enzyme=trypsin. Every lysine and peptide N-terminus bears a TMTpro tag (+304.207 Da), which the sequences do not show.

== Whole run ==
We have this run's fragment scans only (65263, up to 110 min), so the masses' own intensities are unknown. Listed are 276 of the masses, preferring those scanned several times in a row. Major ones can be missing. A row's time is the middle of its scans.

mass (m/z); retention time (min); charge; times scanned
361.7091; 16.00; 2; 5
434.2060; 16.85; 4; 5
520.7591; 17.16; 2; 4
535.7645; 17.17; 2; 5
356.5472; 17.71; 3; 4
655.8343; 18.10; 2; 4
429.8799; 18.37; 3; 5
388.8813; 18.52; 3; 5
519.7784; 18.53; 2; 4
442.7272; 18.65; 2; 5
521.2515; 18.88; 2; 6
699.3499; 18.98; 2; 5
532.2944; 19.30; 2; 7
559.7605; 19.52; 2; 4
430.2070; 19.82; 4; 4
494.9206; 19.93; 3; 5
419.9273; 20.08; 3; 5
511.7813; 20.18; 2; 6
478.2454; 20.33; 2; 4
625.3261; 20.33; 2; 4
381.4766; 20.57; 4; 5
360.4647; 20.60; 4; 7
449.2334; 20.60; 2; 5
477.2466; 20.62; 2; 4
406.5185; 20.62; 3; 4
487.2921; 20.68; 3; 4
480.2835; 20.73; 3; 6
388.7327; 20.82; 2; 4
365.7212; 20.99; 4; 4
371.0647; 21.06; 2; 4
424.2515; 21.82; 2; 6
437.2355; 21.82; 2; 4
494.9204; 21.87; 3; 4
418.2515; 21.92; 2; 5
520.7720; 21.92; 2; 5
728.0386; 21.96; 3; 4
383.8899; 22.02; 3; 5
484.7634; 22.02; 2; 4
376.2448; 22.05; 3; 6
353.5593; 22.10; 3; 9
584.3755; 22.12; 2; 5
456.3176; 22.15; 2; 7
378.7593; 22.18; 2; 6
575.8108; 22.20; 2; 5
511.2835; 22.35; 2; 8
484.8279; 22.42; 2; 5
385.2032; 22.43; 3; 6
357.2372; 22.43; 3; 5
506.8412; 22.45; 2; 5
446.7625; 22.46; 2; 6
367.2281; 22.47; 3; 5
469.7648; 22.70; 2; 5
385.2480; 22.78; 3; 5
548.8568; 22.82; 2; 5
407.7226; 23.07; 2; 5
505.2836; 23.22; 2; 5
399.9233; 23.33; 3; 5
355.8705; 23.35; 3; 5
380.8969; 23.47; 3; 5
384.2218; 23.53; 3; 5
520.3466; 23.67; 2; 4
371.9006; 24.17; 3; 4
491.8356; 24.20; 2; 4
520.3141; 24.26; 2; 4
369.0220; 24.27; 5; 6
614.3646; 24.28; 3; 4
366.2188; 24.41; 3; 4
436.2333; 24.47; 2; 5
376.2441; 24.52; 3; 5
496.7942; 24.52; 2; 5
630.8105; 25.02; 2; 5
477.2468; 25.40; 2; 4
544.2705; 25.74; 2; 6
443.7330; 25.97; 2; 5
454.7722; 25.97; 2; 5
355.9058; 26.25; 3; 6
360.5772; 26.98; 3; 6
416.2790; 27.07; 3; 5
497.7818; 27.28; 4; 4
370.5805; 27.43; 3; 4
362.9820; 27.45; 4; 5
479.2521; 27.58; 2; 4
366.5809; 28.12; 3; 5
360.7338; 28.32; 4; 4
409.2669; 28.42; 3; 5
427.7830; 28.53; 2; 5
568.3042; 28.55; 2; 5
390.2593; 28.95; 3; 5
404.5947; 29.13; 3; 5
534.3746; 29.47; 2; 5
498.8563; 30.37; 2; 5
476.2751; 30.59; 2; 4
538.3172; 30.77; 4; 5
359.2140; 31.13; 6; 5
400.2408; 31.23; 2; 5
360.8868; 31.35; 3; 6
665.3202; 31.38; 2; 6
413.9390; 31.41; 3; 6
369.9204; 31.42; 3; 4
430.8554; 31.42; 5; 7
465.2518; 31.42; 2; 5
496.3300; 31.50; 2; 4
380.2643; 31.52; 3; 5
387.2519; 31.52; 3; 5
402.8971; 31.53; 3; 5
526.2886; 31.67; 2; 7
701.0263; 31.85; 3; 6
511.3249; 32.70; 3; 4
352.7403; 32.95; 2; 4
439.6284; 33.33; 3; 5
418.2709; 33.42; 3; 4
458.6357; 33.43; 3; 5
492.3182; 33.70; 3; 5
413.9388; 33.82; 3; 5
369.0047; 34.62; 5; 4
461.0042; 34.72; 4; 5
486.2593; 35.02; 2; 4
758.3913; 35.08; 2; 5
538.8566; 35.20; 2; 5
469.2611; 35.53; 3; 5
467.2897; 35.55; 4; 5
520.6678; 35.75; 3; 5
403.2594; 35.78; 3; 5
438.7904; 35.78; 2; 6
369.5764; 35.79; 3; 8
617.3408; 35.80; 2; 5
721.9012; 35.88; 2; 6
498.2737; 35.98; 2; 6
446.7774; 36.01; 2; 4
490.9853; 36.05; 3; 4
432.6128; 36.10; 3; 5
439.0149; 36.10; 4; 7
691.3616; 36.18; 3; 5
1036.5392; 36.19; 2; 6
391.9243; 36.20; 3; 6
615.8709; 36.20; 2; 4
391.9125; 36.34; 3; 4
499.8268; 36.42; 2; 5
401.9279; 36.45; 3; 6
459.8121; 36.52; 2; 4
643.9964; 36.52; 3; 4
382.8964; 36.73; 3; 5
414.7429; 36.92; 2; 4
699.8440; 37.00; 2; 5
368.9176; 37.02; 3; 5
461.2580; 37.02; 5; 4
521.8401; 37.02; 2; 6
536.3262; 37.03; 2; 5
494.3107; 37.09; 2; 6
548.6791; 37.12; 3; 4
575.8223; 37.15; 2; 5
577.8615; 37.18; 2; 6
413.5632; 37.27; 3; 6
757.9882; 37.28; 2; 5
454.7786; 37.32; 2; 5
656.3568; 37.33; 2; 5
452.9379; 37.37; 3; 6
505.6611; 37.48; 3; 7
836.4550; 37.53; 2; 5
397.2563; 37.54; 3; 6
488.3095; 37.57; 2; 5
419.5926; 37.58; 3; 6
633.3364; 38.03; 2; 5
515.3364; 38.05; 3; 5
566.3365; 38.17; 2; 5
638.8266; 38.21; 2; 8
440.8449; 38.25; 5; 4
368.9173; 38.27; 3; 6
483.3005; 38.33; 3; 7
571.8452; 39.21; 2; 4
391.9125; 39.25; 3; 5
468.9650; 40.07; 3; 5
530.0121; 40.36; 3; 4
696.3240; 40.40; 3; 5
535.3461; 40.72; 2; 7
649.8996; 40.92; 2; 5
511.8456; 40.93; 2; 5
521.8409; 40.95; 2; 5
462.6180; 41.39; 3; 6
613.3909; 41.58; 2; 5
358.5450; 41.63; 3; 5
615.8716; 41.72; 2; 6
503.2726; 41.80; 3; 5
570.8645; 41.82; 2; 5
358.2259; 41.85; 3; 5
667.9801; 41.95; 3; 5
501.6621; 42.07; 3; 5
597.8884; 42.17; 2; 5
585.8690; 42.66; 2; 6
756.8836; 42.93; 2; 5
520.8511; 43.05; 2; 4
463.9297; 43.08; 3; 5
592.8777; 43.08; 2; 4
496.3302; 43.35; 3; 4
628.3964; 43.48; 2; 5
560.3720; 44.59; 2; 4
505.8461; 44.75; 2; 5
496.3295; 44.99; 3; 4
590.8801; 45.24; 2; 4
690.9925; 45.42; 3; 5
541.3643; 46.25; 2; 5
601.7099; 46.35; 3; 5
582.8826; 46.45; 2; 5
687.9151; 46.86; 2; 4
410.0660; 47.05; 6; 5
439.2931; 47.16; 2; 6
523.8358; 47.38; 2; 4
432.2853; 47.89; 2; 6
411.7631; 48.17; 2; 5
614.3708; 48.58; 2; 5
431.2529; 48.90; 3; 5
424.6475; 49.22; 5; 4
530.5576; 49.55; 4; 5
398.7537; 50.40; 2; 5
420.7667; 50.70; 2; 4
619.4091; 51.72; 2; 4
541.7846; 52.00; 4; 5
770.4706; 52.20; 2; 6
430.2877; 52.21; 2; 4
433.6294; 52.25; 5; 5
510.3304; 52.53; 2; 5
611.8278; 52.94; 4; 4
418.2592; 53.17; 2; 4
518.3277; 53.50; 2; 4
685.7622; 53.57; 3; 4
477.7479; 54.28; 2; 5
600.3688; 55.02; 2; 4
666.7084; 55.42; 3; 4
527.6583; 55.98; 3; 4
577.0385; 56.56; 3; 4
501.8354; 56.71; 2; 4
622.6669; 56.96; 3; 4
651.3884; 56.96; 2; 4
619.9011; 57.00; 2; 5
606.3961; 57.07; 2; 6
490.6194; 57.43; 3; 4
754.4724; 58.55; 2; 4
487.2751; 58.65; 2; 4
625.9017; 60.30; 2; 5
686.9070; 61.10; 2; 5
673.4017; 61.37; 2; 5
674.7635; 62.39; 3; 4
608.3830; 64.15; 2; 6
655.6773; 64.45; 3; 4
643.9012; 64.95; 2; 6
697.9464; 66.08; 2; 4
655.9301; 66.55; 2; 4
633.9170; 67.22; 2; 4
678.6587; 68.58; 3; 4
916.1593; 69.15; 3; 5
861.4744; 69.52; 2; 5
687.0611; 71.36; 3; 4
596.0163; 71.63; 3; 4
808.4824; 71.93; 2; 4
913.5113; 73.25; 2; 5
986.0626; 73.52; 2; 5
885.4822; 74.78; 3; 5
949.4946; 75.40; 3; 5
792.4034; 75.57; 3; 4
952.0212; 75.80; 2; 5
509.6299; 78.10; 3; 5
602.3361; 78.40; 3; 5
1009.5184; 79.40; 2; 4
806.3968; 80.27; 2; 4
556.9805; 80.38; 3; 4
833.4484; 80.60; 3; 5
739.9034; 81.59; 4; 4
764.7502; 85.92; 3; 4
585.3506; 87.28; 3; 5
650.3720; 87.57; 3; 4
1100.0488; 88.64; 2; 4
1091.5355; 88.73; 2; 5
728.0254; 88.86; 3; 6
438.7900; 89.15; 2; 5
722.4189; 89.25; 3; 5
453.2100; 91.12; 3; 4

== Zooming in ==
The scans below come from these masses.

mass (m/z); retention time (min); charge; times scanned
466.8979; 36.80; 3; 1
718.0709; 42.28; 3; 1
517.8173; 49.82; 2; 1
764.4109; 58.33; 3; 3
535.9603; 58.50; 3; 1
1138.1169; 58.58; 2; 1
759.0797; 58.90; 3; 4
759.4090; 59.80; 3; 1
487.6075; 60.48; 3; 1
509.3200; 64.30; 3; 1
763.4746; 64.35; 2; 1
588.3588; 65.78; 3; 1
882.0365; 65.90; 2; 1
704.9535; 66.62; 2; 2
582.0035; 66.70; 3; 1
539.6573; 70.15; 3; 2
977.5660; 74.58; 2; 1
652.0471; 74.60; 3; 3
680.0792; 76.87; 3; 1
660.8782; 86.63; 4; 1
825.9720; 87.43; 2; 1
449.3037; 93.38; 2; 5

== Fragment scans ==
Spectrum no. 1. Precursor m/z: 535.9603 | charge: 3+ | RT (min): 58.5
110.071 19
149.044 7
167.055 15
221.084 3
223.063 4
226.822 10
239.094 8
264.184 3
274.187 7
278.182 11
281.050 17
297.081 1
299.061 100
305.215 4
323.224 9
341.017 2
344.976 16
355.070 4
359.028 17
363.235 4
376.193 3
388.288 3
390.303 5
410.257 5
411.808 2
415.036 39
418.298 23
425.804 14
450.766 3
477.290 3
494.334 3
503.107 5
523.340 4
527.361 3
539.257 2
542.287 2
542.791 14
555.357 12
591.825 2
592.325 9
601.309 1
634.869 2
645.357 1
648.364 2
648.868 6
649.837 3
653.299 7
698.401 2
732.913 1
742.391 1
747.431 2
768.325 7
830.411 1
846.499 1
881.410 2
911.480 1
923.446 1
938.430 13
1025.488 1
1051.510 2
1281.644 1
Sequence: IHIGLDNYSGGR
Match confidence: 99%
Also possible: none close
Assignments: 110.071 [imm(H)]; 278.182 [b2 2+]; 305.215 [tag ion]; 363.235 [b4 2+]; 376.193 [y4]; 390.303 [a1]; 418.298 [b1]; 477.290 [b6 2+]; 527.361 [a2]; 539.257 [y5]; 555.357 [b2]; 653.299 [y6]; 768.325 [y7]; 881.410 [y8]; 938.430 [y9]; 1051.510 [y10]

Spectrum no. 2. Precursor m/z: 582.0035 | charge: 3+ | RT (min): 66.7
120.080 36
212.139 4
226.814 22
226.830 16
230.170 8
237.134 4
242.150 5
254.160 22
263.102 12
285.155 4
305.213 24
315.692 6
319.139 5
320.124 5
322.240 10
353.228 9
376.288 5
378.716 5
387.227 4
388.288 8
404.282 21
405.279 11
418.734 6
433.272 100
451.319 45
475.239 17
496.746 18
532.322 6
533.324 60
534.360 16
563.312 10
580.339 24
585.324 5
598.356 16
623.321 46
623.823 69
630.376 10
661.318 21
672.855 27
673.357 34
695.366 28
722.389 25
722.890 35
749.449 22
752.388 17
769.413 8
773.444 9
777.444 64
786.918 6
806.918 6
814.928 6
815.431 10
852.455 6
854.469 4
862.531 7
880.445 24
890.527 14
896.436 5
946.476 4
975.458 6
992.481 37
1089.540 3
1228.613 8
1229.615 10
Sequence: VEPFLQQM[+15.9949]K
Match confidence: 99%
Also possible: none close
Assignments: 120.080 [imm(F)]; 305.213 [tag ion]; 376.288 [a1]; 404.282 [b1]; 451.319 [y1]; 533.324 [b2]; 598.356 [y2]; 630.376 [b3]; 749.449 [a4]; 777.444 [b4]; 854.469 [y4]; 862.531 [a5]; 890.527 [b5]
Likely co-fragmented peptide: QFDGQVVPRPPHWGGWR, charge 4, m/z 581.56; its peaks: 475.239 [y4]; 580.339 [b2]; 661.318 [y5]; 695.366 [b3]; 752.388 [b4]; 880.445 [b5]; 992.481 [y8]

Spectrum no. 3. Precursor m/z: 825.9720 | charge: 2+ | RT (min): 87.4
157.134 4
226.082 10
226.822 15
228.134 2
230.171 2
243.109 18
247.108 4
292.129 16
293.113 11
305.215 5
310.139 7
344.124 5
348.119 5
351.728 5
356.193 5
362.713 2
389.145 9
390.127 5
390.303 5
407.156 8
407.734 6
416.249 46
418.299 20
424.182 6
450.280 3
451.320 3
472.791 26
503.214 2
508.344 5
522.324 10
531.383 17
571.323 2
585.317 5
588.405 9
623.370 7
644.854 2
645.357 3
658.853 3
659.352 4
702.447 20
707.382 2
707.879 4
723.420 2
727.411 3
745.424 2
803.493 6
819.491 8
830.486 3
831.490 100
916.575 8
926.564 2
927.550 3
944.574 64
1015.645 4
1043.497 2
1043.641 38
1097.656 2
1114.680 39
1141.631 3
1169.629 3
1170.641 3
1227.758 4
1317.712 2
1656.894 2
Sequence: LLGNELVAINQY
Match confidence: 99%
Also possible: none close
Assignments: 228.134 [internal IN]; 243.109 [internal NQ]; 292.129 [y2-H2O]; 293.113 [y2-NH3]; 305.215 [tag ion]; 310.139 [y2]; 356.193 [internal INQ]; 390.303 [a1]; 407.156 [y3-NH3]; 418.299 [b1]; 424.182 [y3]; 531.383 [b2]; 588.405 [b3]; 702.447 [b4]; 803.493 [a5]; 831.490 [b5]; 916.575 [a6]; 926.564 [b6-H2O]; 927.550 [b6-NH3]; 944.574 [b6]; 1015.645 [a7]; 1043.641 [b7]; 1097.656 [b8-NH3]; 1114.680 [b8]; 1227.758 [b9]

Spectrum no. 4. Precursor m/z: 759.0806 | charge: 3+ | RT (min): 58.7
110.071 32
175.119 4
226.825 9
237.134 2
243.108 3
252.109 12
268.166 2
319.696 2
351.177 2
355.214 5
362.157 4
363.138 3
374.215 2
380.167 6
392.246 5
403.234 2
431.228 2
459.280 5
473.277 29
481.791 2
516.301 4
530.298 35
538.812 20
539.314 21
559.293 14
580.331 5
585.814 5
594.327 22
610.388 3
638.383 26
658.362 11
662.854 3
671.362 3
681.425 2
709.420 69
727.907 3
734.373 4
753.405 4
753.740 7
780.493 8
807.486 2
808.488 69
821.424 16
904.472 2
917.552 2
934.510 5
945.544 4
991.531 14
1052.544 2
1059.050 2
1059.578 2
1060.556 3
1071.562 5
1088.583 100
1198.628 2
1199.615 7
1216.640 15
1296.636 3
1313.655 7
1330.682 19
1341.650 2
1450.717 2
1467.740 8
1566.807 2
Sequence: SFVAVHNQPGLYVGQQAR
Match confidence: 99%
Also possible: none close
Assignments: 110.071 [imm(H)]; 175.119 [y1]; 237.134 [internal VH]; 243.108 [internal NQ]; 252.109 [internal HN]; 268.166 [internal PGL]; 351.177 [internal VHN]; 374.215 [y3]; 380.167 [internal HNQ]; 392.246 [b1]; 431.228 [internal PGLY]; 473.277 [b6 2+]; 530.298 [b7 2+]; 539.314 [b2]; 559.293 [y5]; 585.814 [b8-NH3 2+]; 594.327 [b8 2+]; 610.388 [a3]; 638.383 [b3]; 658.362 [y6]; 662.854 [b10-NH3 2+]; 671.362 [b10 2+]; 681.425 [a4]; 709.420 [b4]; 727.907 [b11 2+]; 734.373 [y13 2+]; 753.405 [parent-NH3 3+]; 753.740 [parent-NH3 3+ isotope]; 780.493 [a5]; 808.488 [b5]; 821.424 [y7]; 917.552 [a6]; 934.510 [y8]; 945.544 [b6]; 991.531 [y9]; 1071.562 [y10-NH3]; 1088.583 [y10]; 1199.615 [y11-NH3]; 1216.640 [y11]; 1313.655 [y12-NH3]; 1330.682 [y12]; 1450.717 [y13-NH3]; 1467.740 [y13]; 1566.807 [y14]

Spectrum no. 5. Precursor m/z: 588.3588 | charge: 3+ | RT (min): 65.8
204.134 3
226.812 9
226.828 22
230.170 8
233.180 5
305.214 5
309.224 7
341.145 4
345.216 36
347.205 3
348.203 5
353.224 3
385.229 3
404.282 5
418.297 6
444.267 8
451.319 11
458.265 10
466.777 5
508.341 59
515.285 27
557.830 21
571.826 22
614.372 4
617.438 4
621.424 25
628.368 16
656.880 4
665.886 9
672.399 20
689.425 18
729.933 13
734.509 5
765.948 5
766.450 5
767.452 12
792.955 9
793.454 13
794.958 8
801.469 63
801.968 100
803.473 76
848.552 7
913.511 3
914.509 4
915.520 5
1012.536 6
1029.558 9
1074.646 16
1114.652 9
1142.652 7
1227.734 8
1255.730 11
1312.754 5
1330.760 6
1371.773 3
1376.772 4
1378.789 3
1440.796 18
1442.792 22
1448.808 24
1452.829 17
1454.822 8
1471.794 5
Sequence: LRDPENLLGK
Match confidence: 99%
Also possible: none close
Assignments: 305.214 [tag ion]; 341.145 [internal PEN]; 345.216 [b3 2+]; 385.229 [b4-NH3 2+]; 418.297 [b1]; 451.319 [y1]; 458.265 [b5 2+]; 508.341 [y2]; 515.285 [b6 2+]; 571.826 [b7 2+]; 621.424 [y3]; 628.368 [b8 2+]; 656.880 [b9 2+]; 672.399 [b3-NH3]; 689.425 [b3]; 734.509 [y4]; 848.552 [y5]; 915.520 [b5]; 1012.536 [b6-NH3]; 1029.558 [b6]; 1074.646 [y7]; 1114.652 [a7]; 1142.652 [b7]; 1227.734 [a8]; 1255.730 [b8]; 1312.754 [b9]

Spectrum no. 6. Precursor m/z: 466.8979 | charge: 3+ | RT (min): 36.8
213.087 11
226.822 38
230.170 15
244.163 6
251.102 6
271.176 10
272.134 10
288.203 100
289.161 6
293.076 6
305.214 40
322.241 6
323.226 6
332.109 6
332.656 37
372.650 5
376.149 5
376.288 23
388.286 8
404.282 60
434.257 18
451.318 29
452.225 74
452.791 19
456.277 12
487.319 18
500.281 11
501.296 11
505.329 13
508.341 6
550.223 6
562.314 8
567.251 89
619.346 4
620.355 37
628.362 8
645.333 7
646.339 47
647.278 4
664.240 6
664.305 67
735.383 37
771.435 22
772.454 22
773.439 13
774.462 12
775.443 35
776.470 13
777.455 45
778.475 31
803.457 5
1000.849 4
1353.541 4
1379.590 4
Sequence: VTDDPDYNR
Match confidence: 99%
Also possible: none close
Assignments: 213.087 [internal DP]; 272.134 [y2-NH3]; 289.161 [y2]; 305.214 [tag ion]; 332.109 [internal TDD]; 332.656 [y5 2+]; 376.149 [internal PDY]; 376.288 [a1]; 404.282 [b1]; 452.225 [y3]; 487.319 [b2-H2O]; 505.329 [b2]; 550.223 [y4-NH3]; 567.251 [y4]; 620.355 [b3]; 647.278 [y5-NH3]; 664.305 [y5]; 735.383 [b4]

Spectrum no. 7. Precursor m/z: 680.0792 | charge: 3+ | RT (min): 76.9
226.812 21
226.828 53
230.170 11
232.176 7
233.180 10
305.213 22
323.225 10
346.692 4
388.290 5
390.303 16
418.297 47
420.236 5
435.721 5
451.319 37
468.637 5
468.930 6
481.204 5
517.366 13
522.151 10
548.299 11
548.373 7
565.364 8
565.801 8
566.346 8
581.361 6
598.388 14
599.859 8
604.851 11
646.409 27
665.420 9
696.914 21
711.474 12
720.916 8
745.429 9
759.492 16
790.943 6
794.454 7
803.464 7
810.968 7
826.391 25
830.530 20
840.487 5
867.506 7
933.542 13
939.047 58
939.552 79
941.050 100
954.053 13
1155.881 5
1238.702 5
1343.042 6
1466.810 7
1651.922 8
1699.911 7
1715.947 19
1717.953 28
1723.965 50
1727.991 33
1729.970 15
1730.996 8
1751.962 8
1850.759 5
Sequence: IVEIAPRDELFK
Match confidence: 99%
Also possible: none close
Assignments: 305.213 [tag ion]; 390.303 [a1]; 418.297 [b1]; 451.319 [y1]; 517.366 [b2]; 581.361 [y2-NH3]; 598.388 [y2]; 599.859 [b8 2+]; 604.851 [y7 2+]; 646.409 [b3]; 696.914 [y9 2+]; 711.474 [y3]; 720.916 [b10 2+]; 759.492 [b4]; 794.454 [b11 2+]; 810.968 [y11 2+]; 830.530 [b5]

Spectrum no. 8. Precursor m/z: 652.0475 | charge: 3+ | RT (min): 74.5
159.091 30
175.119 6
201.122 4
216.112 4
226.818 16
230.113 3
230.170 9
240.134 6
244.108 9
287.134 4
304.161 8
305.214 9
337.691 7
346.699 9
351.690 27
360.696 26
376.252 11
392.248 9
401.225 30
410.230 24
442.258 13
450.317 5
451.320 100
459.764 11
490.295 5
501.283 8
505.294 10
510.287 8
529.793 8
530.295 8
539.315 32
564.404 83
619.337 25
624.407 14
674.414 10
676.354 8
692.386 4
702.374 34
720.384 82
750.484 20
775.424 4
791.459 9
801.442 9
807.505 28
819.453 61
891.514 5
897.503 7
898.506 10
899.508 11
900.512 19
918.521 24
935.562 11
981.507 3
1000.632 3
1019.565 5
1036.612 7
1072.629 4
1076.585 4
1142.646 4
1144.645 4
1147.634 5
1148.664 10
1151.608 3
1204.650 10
Sequence: AENTVVTGAGWLK
Match confidence: 99%
Also possible: none close
Assignments: 159.091 [imm(W)]; 201.122 [internal TV]; 216.112 [internal GW-CO]; 230.113 [internal TGA]; 244.108 [internal GW]; 287.134 [internal TGAG]; 305.214 [tag ion]; 376.252 [b1]; 451.320 [y1]; 505.294 [b2]; 564.404 [y2]; 619.337 [b3]; 692.386 [a4]; 702.374 [b4-H2O]; 720.384 [b4]; 750.484 [y3]; 791.459 [a5]; 801.442 [b5-H2O]; 807.505 [y4]; 819.453 [b5]; 900.512 [b6-H2O]; 918.521 [b6]; 935.562 [y6]; 1019.565 [b7]; 1036.612 [y7]; 1076.585 [b8]; 1147.634 [b9]; 1204.650 [b10]

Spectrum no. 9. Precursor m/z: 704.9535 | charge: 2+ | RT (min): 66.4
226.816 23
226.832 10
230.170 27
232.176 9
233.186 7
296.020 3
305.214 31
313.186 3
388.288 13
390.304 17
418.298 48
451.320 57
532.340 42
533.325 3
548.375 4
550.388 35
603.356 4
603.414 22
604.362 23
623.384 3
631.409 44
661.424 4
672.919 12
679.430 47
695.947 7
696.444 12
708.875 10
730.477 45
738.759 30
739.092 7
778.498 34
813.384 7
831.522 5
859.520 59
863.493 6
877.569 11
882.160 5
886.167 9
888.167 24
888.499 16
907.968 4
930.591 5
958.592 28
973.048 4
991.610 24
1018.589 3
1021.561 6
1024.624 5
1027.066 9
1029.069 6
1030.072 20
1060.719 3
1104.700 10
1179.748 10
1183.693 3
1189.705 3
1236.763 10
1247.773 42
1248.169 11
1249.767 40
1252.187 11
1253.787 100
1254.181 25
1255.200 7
Sequence: LNVVEVK
Match confidence: 99%
Also possible: none close
Assignments: 305.214 [tag ion]; 313.186 [internal NVV]; 390.304 [a1]; 418.298 [b1]; 451.320 [y1]; 532.340 [b2]; 550.388 [y2]; 603.414 [a3]; 631.409 [b3]; 661.424 [y3-H2O]; 679.430 [y3]; 695.947 [parent-H2O 2+]; 696.444 [parent-NH3 2+]; 730.477 [b4]; 778.498 [y4]; 831.522 [a5]; 859.520 [b5]; 877.569 [y5]; 930.591 [a6]; 958.592 [b6]; 991.610 [y6]

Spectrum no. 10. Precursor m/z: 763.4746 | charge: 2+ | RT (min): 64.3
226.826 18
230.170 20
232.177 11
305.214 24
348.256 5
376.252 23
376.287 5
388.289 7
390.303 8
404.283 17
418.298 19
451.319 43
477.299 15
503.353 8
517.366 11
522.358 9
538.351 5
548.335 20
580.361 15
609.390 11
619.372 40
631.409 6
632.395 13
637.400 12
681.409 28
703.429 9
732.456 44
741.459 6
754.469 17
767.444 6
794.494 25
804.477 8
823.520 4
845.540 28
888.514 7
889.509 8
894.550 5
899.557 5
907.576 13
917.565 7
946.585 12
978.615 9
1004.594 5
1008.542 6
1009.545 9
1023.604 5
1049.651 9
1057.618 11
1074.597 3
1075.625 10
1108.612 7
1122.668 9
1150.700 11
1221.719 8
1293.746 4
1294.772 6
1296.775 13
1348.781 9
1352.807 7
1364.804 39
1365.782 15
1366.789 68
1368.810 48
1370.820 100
Sequence: ATAALLTEK
Match confidence: 80%
Also possible: ATAALITEK (confidence 15%)
Assignments under the best match: 305.214 [tag ion]; 348.256 [a1]; 376.252 [b1]; 451.319 [y1]; 477.299 [b2]; 548.335 [b3]; 580.361 [y2]; 619.372 [b4]; 681.409 [y3]; 732.456 [b5]; 754.469 [parent-H2O 2+]; 794.494 [y4]; 845.540 [b6]; 907.576 [y5]; 946.585 [b7]; 978.615 [y6]; 1049.651 [y7]; 1057.618 [b8-H2O]; 1075.625 [b8]; 1150.700 [y8]

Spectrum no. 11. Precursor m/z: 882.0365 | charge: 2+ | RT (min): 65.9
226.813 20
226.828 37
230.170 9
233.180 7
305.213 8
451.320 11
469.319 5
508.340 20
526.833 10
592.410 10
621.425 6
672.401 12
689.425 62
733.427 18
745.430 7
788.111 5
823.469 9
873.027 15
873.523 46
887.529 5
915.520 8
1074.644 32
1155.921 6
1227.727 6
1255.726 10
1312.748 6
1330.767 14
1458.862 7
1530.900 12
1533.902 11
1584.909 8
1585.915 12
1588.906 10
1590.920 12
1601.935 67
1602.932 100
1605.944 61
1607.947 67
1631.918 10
Same neutral mass as scan 5, at another charge and at about the same time. The peaks in common include that scan's b3, b5, b8, b9, y1, y2, y3 and y7.
Sequence: LRDPENLLGK
Match confidence: 99%
Also possible: none close
Assignments: 305.213 [tag ion]; 451.320 [y1]; 508.340 [y2]; 621.425 [y3]; 672.401 [b3-NH3]; 689.425 [b3]; 873.027 [parent-H2O 2+]; 873.523 [parent-NH3 2+]; 887.529 [a5]; 915.520 [b5]; 1074.644 [y7]; 1227.727 [a8]; 1255.726 [b8]; 1312.748 [b9]

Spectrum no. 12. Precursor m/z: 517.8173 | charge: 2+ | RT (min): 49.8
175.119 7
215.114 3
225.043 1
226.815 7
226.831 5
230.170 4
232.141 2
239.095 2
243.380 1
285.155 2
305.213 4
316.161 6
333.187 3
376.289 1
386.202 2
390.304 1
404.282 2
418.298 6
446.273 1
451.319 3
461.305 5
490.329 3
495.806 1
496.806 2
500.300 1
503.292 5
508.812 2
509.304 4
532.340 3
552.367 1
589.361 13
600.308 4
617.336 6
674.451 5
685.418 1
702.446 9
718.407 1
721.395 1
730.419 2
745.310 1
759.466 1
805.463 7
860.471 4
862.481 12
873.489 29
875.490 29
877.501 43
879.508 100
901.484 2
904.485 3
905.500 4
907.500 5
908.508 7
Sequence: LNGLTGR
Match confidence: 99%
Also possible: none close
Assignments: 175.119 [y1]; 215.114 [y2-NH3]; 232.141 [y2]; 305.213 [tag ion]; 316.161 [y3-NH3]; 333.187 [y3]; 390.304 [a1]; 418.298 [b1]; 446.273 [y4]; 503.292 [y5]; 508.812 [parent-H2O 2+]; 509.304 [parent-NH3 2+]; 532.340 [b2]; 589.361 [b3]; 600.308 [y6-NH3]; 617.336 [y6]; 674.451 [a4]; 685.418 [b4-NH3]; 702.446 [b4]

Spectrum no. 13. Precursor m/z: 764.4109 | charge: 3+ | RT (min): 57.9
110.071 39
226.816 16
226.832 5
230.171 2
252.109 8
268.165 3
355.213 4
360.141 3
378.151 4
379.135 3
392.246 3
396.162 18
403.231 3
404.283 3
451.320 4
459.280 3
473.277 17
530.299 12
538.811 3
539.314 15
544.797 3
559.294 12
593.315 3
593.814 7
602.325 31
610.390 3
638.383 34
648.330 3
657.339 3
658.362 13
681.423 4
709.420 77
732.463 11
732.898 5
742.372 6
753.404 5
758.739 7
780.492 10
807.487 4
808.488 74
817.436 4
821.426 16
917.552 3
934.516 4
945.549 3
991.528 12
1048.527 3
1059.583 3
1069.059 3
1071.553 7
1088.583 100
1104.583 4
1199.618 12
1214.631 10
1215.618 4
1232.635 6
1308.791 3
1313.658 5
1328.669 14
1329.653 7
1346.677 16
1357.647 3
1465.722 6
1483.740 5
Sequence: no peptide assigned

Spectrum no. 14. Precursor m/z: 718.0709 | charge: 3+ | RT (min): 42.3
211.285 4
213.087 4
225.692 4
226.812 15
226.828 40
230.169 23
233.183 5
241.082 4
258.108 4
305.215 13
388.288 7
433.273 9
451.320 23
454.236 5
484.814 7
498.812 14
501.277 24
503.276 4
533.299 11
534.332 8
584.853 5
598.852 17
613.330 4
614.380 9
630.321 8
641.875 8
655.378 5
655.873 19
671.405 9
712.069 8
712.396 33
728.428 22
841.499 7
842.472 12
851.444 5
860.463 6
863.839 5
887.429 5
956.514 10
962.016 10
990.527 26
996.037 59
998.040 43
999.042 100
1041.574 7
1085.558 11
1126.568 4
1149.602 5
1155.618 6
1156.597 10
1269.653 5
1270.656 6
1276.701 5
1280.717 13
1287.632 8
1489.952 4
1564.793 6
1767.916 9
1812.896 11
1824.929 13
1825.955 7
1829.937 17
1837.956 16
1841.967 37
Sequence: QKMAENNGGYK
Match confidence: 99%
Also possible: none close
Assignments: 305.215 [tag ion]; 433.273 [b1]; 451.320 [y1]; 498.812 [b3 2+]; 534.332 [b4 2+]; 598.852 [b5 2+]; 614.380 [y2]; 655.873 [b6 2+]; 671.405 [y3]; 712.069 [parent-H2O 3+]; 712.396 [parent-NH3 3+]; 728.428 [y4]; 842.472 [y5]; 851.444 [b10 2+]; 860.463 [y10 2+]; 956.514 [y6]; 1085.558 [y7]; 1156.597 [y8]; 1287.632 [y9]

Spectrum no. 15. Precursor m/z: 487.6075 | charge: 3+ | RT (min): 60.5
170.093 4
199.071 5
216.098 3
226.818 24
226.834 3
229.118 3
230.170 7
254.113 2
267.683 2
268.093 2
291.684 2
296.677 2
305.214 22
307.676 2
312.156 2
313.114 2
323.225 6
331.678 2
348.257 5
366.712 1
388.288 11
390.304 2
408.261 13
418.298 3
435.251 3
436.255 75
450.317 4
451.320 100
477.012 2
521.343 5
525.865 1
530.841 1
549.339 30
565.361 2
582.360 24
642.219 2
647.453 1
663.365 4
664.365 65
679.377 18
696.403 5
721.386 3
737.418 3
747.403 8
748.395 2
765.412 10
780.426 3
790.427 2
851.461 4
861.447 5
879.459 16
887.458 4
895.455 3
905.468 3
Sequence: MLDTNMK
Match confidence: 99%
Also possible: none close
Assignments: 216.098 [internal TN]; 229.118 [internal LD]; 291.684 [y2 2+]; 305.214 [tag ion]; 408.261 [a1]; 436.255 [b1]; 451.320 [y1]; 521.343 [a2]; 549.339 [b2]; 582.360 [y2]; 664.365 [b3]; 679.377 [y3-NH3]; 696.403 [y3]; 737.418 [a4]; 747.403 [b4-H2O]; 765.412 [b4]; 780.426 [y4-NH3]; 851.461 [a5]; 861.447 [b5-H2O]; 879.459 [b5]; 895.455 [y5-NH3]

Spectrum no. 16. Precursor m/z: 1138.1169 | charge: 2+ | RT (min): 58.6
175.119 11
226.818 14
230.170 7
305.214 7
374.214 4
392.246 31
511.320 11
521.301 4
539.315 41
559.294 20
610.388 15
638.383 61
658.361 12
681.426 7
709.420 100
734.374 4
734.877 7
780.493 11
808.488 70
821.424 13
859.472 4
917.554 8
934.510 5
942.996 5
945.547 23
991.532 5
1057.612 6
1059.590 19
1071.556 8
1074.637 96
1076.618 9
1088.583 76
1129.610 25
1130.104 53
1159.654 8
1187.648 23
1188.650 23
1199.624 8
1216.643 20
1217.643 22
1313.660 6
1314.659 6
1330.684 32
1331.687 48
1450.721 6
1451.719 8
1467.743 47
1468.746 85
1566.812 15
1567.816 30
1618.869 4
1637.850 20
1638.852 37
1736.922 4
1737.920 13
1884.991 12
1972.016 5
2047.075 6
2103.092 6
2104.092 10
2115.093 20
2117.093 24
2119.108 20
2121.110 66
Same neutral mass as scan 4, in a different charge state and at about the same time. Shared peaks include that scan's y8, y9, y10, y11, y12, y13, y13 2+ and y14.
Sequence: SFVAVHNQPGLYVGQQAR
Match confidence: 99%
Also possible: none close
Assignments: 175.119 [y1]; 305.214 [tag ion]; 374.214 [y3]; 392.246 [b1]; 511.320 [a2]; 521.301 [b2-H2O]; 539.315 [b2]; 559.294 [y5]; 610.388 [a3]; 638.383 [b3]; 658.361 [y6]; 681.426 [a4]; 709.420 [b4]; 734.374 [y13 2+]; 734.877 [y13 2+ isotope]; 780.493 [a5]; 808.488 [b5]; 821.424 [y7]; 917.554 [a6]; 934.510 [y8]; 942.996 [b15-NH3 2+]; 945.547 [b6]; 991.532 [y9]; 1059.590 [b7]; 1071.556 [y10-NH3]; 1088.583 [y10]; 1129.610 [parent-NH3 2+]; 1130.104 [parent-NH3 2+ isotope]; 1159.654 [a8]; 1187.648 [b8]; 1188.650 [b8 isotope]; 1199.624 [y11-NH3]; 1216.643 [y11]; 1217.643 [y11 isotope]; 1313.660 [y12-NH3]; 1314.659 [y12-NH3 isotope]; 1330.684 [y12]; 1331.687 [y12 isotope]; 1450.721 [y13-NH3]; 1451.719 [y13-NH3 isotope]; 1467.743 [y13]; 1566.812 [y14]; 1637.850 [y15]; 1638.852 [y15 isotope]; 1736.922 [y16]; 1884.991 [b15-NH3]

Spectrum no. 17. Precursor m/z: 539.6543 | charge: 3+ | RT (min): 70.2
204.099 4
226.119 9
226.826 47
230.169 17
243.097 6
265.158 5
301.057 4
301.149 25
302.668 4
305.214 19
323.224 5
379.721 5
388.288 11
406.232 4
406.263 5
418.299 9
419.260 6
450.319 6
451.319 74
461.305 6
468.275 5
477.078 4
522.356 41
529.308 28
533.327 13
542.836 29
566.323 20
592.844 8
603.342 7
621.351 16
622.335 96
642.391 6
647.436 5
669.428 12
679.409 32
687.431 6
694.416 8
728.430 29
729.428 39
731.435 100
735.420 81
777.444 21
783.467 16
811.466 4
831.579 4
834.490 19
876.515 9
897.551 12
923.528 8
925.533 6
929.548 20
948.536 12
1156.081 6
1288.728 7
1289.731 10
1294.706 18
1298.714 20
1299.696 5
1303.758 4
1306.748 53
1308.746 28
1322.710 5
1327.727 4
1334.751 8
Sequence: TTDLVNFAK
Match confidence: 99%
Also possible: none close
Assignments: 305.214 [tag ion]; 406.263 [b1]; 451.319 [y1]; 522.356 [y2]; 622.335 [b3]; 669.428 [y3]; 735.420 [b4]; 783.467 [y4]; 834.490 [b5]; 948.536 [b6]
Likely co-fragmented peptide: SQTVGVVLPLSGR, charge 3, m/z 539.66; its peaks: 529.308 [y5]; 621.351 [b3]; 642.391 [y6]; 777.444 [b5]; 876.515 [b6]; 897.551 [y9]

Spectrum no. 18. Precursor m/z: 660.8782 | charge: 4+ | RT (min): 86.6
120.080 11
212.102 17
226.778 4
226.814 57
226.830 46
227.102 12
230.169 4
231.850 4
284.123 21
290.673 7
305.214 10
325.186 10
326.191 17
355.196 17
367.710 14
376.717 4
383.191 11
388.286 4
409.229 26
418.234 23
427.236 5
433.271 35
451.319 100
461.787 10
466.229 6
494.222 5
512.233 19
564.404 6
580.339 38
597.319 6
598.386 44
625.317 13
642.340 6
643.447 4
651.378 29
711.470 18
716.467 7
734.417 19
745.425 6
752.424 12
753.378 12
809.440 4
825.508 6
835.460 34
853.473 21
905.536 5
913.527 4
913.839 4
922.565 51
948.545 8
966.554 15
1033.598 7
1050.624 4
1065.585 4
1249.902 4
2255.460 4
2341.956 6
Sequence: QFATTLPEGVELQPNLFK
Match confidence: 99%
Also possible: none close
Assignments: 120.080 [imm(F)]; 212.102 [internal PN]; 227.102 [internal PE]; 284.123 [internal PEG]; 305.214 [tag ion]; 325.186 [internal PNL]; 383.191 [internal PEGV]; 433.271 [b1]; 451.319 [y1]; 461.787 [y5 2+]; 512.233 [internal PEGVE]; 580.339 [b2]; 598.386 [y2]; 625.317 [internal PEGVEL]; 651.378 [b3]; 711.470 [y3]; 734.417 [b4-H2O]; 752.424 [b4]; 825.508 [y4]; 835.460 [b5-H2O]; 853.473 [b5]; 905.536 [y5-NH3]; 922.565 [y5]; 948.545 [b6-H2O]; 966.554 [b6]; 1033.598 [y6-NH3]; 1050.624 [y6]

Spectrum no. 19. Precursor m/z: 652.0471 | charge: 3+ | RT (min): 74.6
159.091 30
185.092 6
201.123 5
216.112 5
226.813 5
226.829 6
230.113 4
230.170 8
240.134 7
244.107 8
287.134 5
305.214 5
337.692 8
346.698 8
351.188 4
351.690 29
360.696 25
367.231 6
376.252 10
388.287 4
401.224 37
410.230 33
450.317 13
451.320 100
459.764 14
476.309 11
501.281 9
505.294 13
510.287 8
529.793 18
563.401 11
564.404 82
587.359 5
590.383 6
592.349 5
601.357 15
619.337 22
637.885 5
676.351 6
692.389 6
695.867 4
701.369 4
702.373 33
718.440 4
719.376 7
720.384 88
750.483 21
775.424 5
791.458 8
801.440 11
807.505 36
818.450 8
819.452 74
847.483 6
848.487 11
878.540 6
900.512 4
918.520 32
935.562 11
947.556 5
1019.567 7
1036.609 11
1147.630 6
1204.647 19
The same precursor as scan 8 and at about the same time. Recurring here: that scan's b9, b10, y1, y2, y3, y4, y6 and y7.
Sequence: AENTVVTGAGWLK
Match confidence: 99%
Also possible: none close
Assignments: 159.091 [imm(W)]; 201.123 [internal TV]; 216.112 [internal GW-CO]; 230.113 [internal TGA]; 244.107 [internal GW]; 287.134 [internal TGAG]; 305.214 [tag ion]; 367.231 [y3-NH3 2+]; 376.252 [b1]; 451.320 [y1]; 505.294 [b2]; 564.404 [y2]; 619.337 [b3]; 692.389 [a4]; 702.373 [b4-H2O]; 720.384 [b4]; 750.483 [y3]; 791.458 [a5]; 801.440 [b5-H2O]; 807.505 [y4]; 819.452 [b5]; 878.540 [y5]; 900.512 [b6-H2O]; 918.520 [b6]; 935.562 [y6]; 1019.567 [b7]; 1036.609 [y7]; 1147.630 [b9]; 1204.647 [b10]

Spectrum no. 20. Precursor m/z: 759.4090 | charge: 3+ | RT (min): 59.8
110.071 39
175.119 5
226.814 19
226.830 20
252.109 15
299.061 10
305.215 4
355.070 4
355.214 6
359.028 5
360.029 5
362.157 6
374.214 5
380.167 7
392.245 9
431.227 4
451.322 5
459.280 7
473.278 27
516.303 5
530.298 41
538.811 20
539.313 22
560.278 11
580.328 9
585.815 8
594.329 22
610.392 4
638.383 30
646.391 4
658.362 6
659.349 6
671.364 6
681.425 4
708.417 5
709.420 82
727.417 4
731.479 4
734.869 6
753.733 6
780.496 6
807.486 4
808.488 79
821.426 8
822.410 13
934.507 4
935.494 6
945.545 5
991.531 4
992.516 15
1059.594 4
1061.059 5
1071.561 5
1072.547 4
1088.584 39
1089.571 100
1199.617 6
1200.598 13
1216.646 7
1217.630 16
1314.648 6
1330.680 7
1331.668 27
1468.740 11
Against scan 4, this peptide measures about 0.99 Da heavier. The peaks in common include scan 4's b5, b6, b6 2+, b7 2+, b8 2+, b10 2+, y1 and y3. Shifted by that mass: that scan's y5 to 560.278, y6 to 659.349, y7 to 822.410, y8 to 935.494, y9 to 992.516.
Sequence: SFVAVHNQPGLYVGQ[+0.9840]QAR
Match confidence: 95%
Also possible: none close
Assignments: 110.071 [imm(H)]; 175.119 [y1]; 252.109 [internal HN]; 305.215 [tag ion]; 374.214 [y3]; 380.167 [internal HNQ]; 392.245 [b1]; 431.227 [internal PGLY]; 473.278 [b6 2+]; 530.298 [b7 2+]; 539.313 [b2]; 560.278 [y5]; 585.815 [b8-NH3 2+]; 594.329 [b8 2+]; 610.392 [a3]; 638.383 [b3]; 659.349 [y6]; 671.364 [b10 2+]; 681.425 [a4]; 709.420 [b4]; 734.869 [y13 2+]; 753.733 [parent-NH3 3+]; 780.496 [a5]; 808.488 [b5]; 822.410 [y7]; 935.494 [y8]; 945.545 [b6]; 992.516 [y9]; 1059.594 [b7]; 1072.547 [y10-NH3]; 1089.571 [y10]; 1200.598 [y11-NH3]; 1217.630 [y11]; 1314.648 [y12-NH3]; 1331.668 [y12]; 1468.740 [y13]

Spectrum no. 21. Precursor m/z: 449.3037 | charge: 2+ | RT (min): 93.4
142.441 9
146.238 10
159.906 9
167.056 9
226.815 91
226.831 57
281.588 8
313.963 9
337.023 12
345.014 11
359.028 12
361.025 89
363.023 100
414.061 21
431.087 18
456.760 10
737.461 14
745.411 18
Sequence: no reliable match

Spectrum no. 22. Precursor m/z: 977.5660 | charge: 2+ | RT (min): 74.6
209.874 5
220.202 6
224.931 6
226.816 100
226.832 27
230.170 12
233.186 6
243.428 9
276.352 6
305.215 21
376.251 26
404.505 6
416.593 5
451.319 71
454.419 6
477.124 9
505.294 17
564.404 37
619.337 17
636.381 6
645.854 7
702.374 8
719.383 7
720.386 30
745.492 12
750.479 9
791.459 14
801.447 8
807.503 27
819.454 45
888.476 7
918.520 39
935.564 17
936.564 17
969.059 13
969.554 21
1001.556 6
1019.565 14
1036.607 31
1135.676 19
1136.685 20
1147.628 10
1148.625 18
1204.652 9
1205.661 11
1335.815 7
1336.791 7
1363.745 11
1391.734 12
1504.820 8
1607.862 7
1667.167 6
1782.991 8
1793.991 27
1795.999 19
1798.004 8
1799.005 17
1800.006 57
The same neutral mass as scan 19, at another charge and at about the same time. Shared peaks include scan 19's b9, b10, y1, y2, y3, y4, y6 and y7.
Sequence: AENTVVTGAGWLK
Match confidence: 99%
Also possible: none close
Assignments: 305.215 [tag ion]; 376.251 [b1]; 451.319 [y1]; 505.294 [b2]; 564.404 [y2]; 619.337 [b3]; 702.374 [b4-H2O]; 720.386 [b4]; 750.479 [y3]; 791.459 [a5]; 801.447 [b5-H2O]; 807.503 [y4]; 819.454 [b5]; 918.520 [b6]; 935.564 [y6]; 936.564 [y6 isotope]; 969.059 [parent-NH3 2+]; 969.554 [parent-NH3 2+ isotope]; 1001.556 [b7-H2O]; 1019.565 [b7]; 1036.607 [y7]; 1135.676 [y8]; 1136.685 [y8 isotope]; 1147.628 [b9]; 1204.652 [b10]; 1205.661 [b10 isotope]

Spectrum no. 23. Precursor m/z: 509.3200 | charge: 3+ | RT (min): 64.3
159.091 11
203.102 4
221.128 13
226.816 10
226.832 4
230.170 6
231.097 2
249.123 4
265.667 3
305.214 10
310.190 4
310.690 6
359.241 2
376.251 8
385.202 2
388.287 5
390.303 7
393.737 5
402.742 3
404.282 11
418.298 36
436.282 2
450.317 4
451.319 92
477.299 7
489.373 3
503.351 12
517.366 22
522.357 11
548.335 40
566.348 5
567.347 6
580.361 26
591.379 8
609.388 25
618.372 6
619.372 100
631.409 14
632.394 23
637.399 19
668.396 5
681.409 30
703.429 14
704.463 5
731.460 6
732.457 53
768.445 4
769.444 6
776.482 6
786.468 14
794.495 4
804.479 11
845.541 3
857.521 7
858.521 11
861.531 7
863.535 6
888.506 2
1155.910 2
Sequence: ATAALLTEK
Match confidence: 80%
Also possible: ATAALITEK (confidence 15%)
Assignments under the best match: 203.102 [internal TE-CO]; 231.097 [internal TE]; 305.214 [tag ion]; 376.251 [b1]; 451.319 [y1]; 477.299 [b2]; 548.335 [b3]; 580.361 [y2]; 591.379 [a4]; 619.372 [b4]; 681.409 [y3]; 704.463 [a5]; 732.457 [b5]; 776.482 [y4-H2O]; 794.495 [y4]; 845.541 [b6]

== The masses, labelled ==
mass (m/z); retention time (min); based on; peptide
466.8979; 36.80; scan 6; VTDDPDYNR
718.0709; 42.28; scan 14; QKMAENNGGYK
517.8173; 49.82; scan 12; LNGLTGR
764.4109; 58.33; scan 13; unknown
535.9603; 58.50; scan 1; IHIGLDNYSGGR
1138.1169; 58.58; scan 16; SFVAVHNQPGLYVGQQAR
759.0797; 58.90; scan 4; SFVAVHNQPGLYVGQQAR
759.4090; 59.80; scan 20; SFVAVHNQPGLYVGQ[+0.9840]QAR
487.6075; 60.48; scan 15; MLDTNMK
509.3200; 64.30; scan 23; ATAALLTEK (I or L uncertain)
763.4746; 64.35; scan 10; ATAALLTEK (I or L uncertain)
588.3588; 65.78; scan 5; LRDPENLLGK
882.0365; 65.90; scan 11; LRDPENLLGK
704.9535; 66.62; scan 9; LNVVEVK
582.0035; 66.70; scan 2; VEPFLQQM[+15.9949]K
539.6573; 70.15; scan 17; TTDLVNFAK
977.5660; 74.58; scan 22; AENTVVTGAGWLK
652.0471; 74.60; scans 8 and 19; AENTVVTGAGWLK
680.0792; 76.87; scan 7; IVEIAPRDELFK
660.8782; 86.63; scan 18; QFATTLPEGVELQPNLFK
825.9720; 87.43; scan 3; LLGNELVAINQY
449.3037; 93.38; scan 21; unknown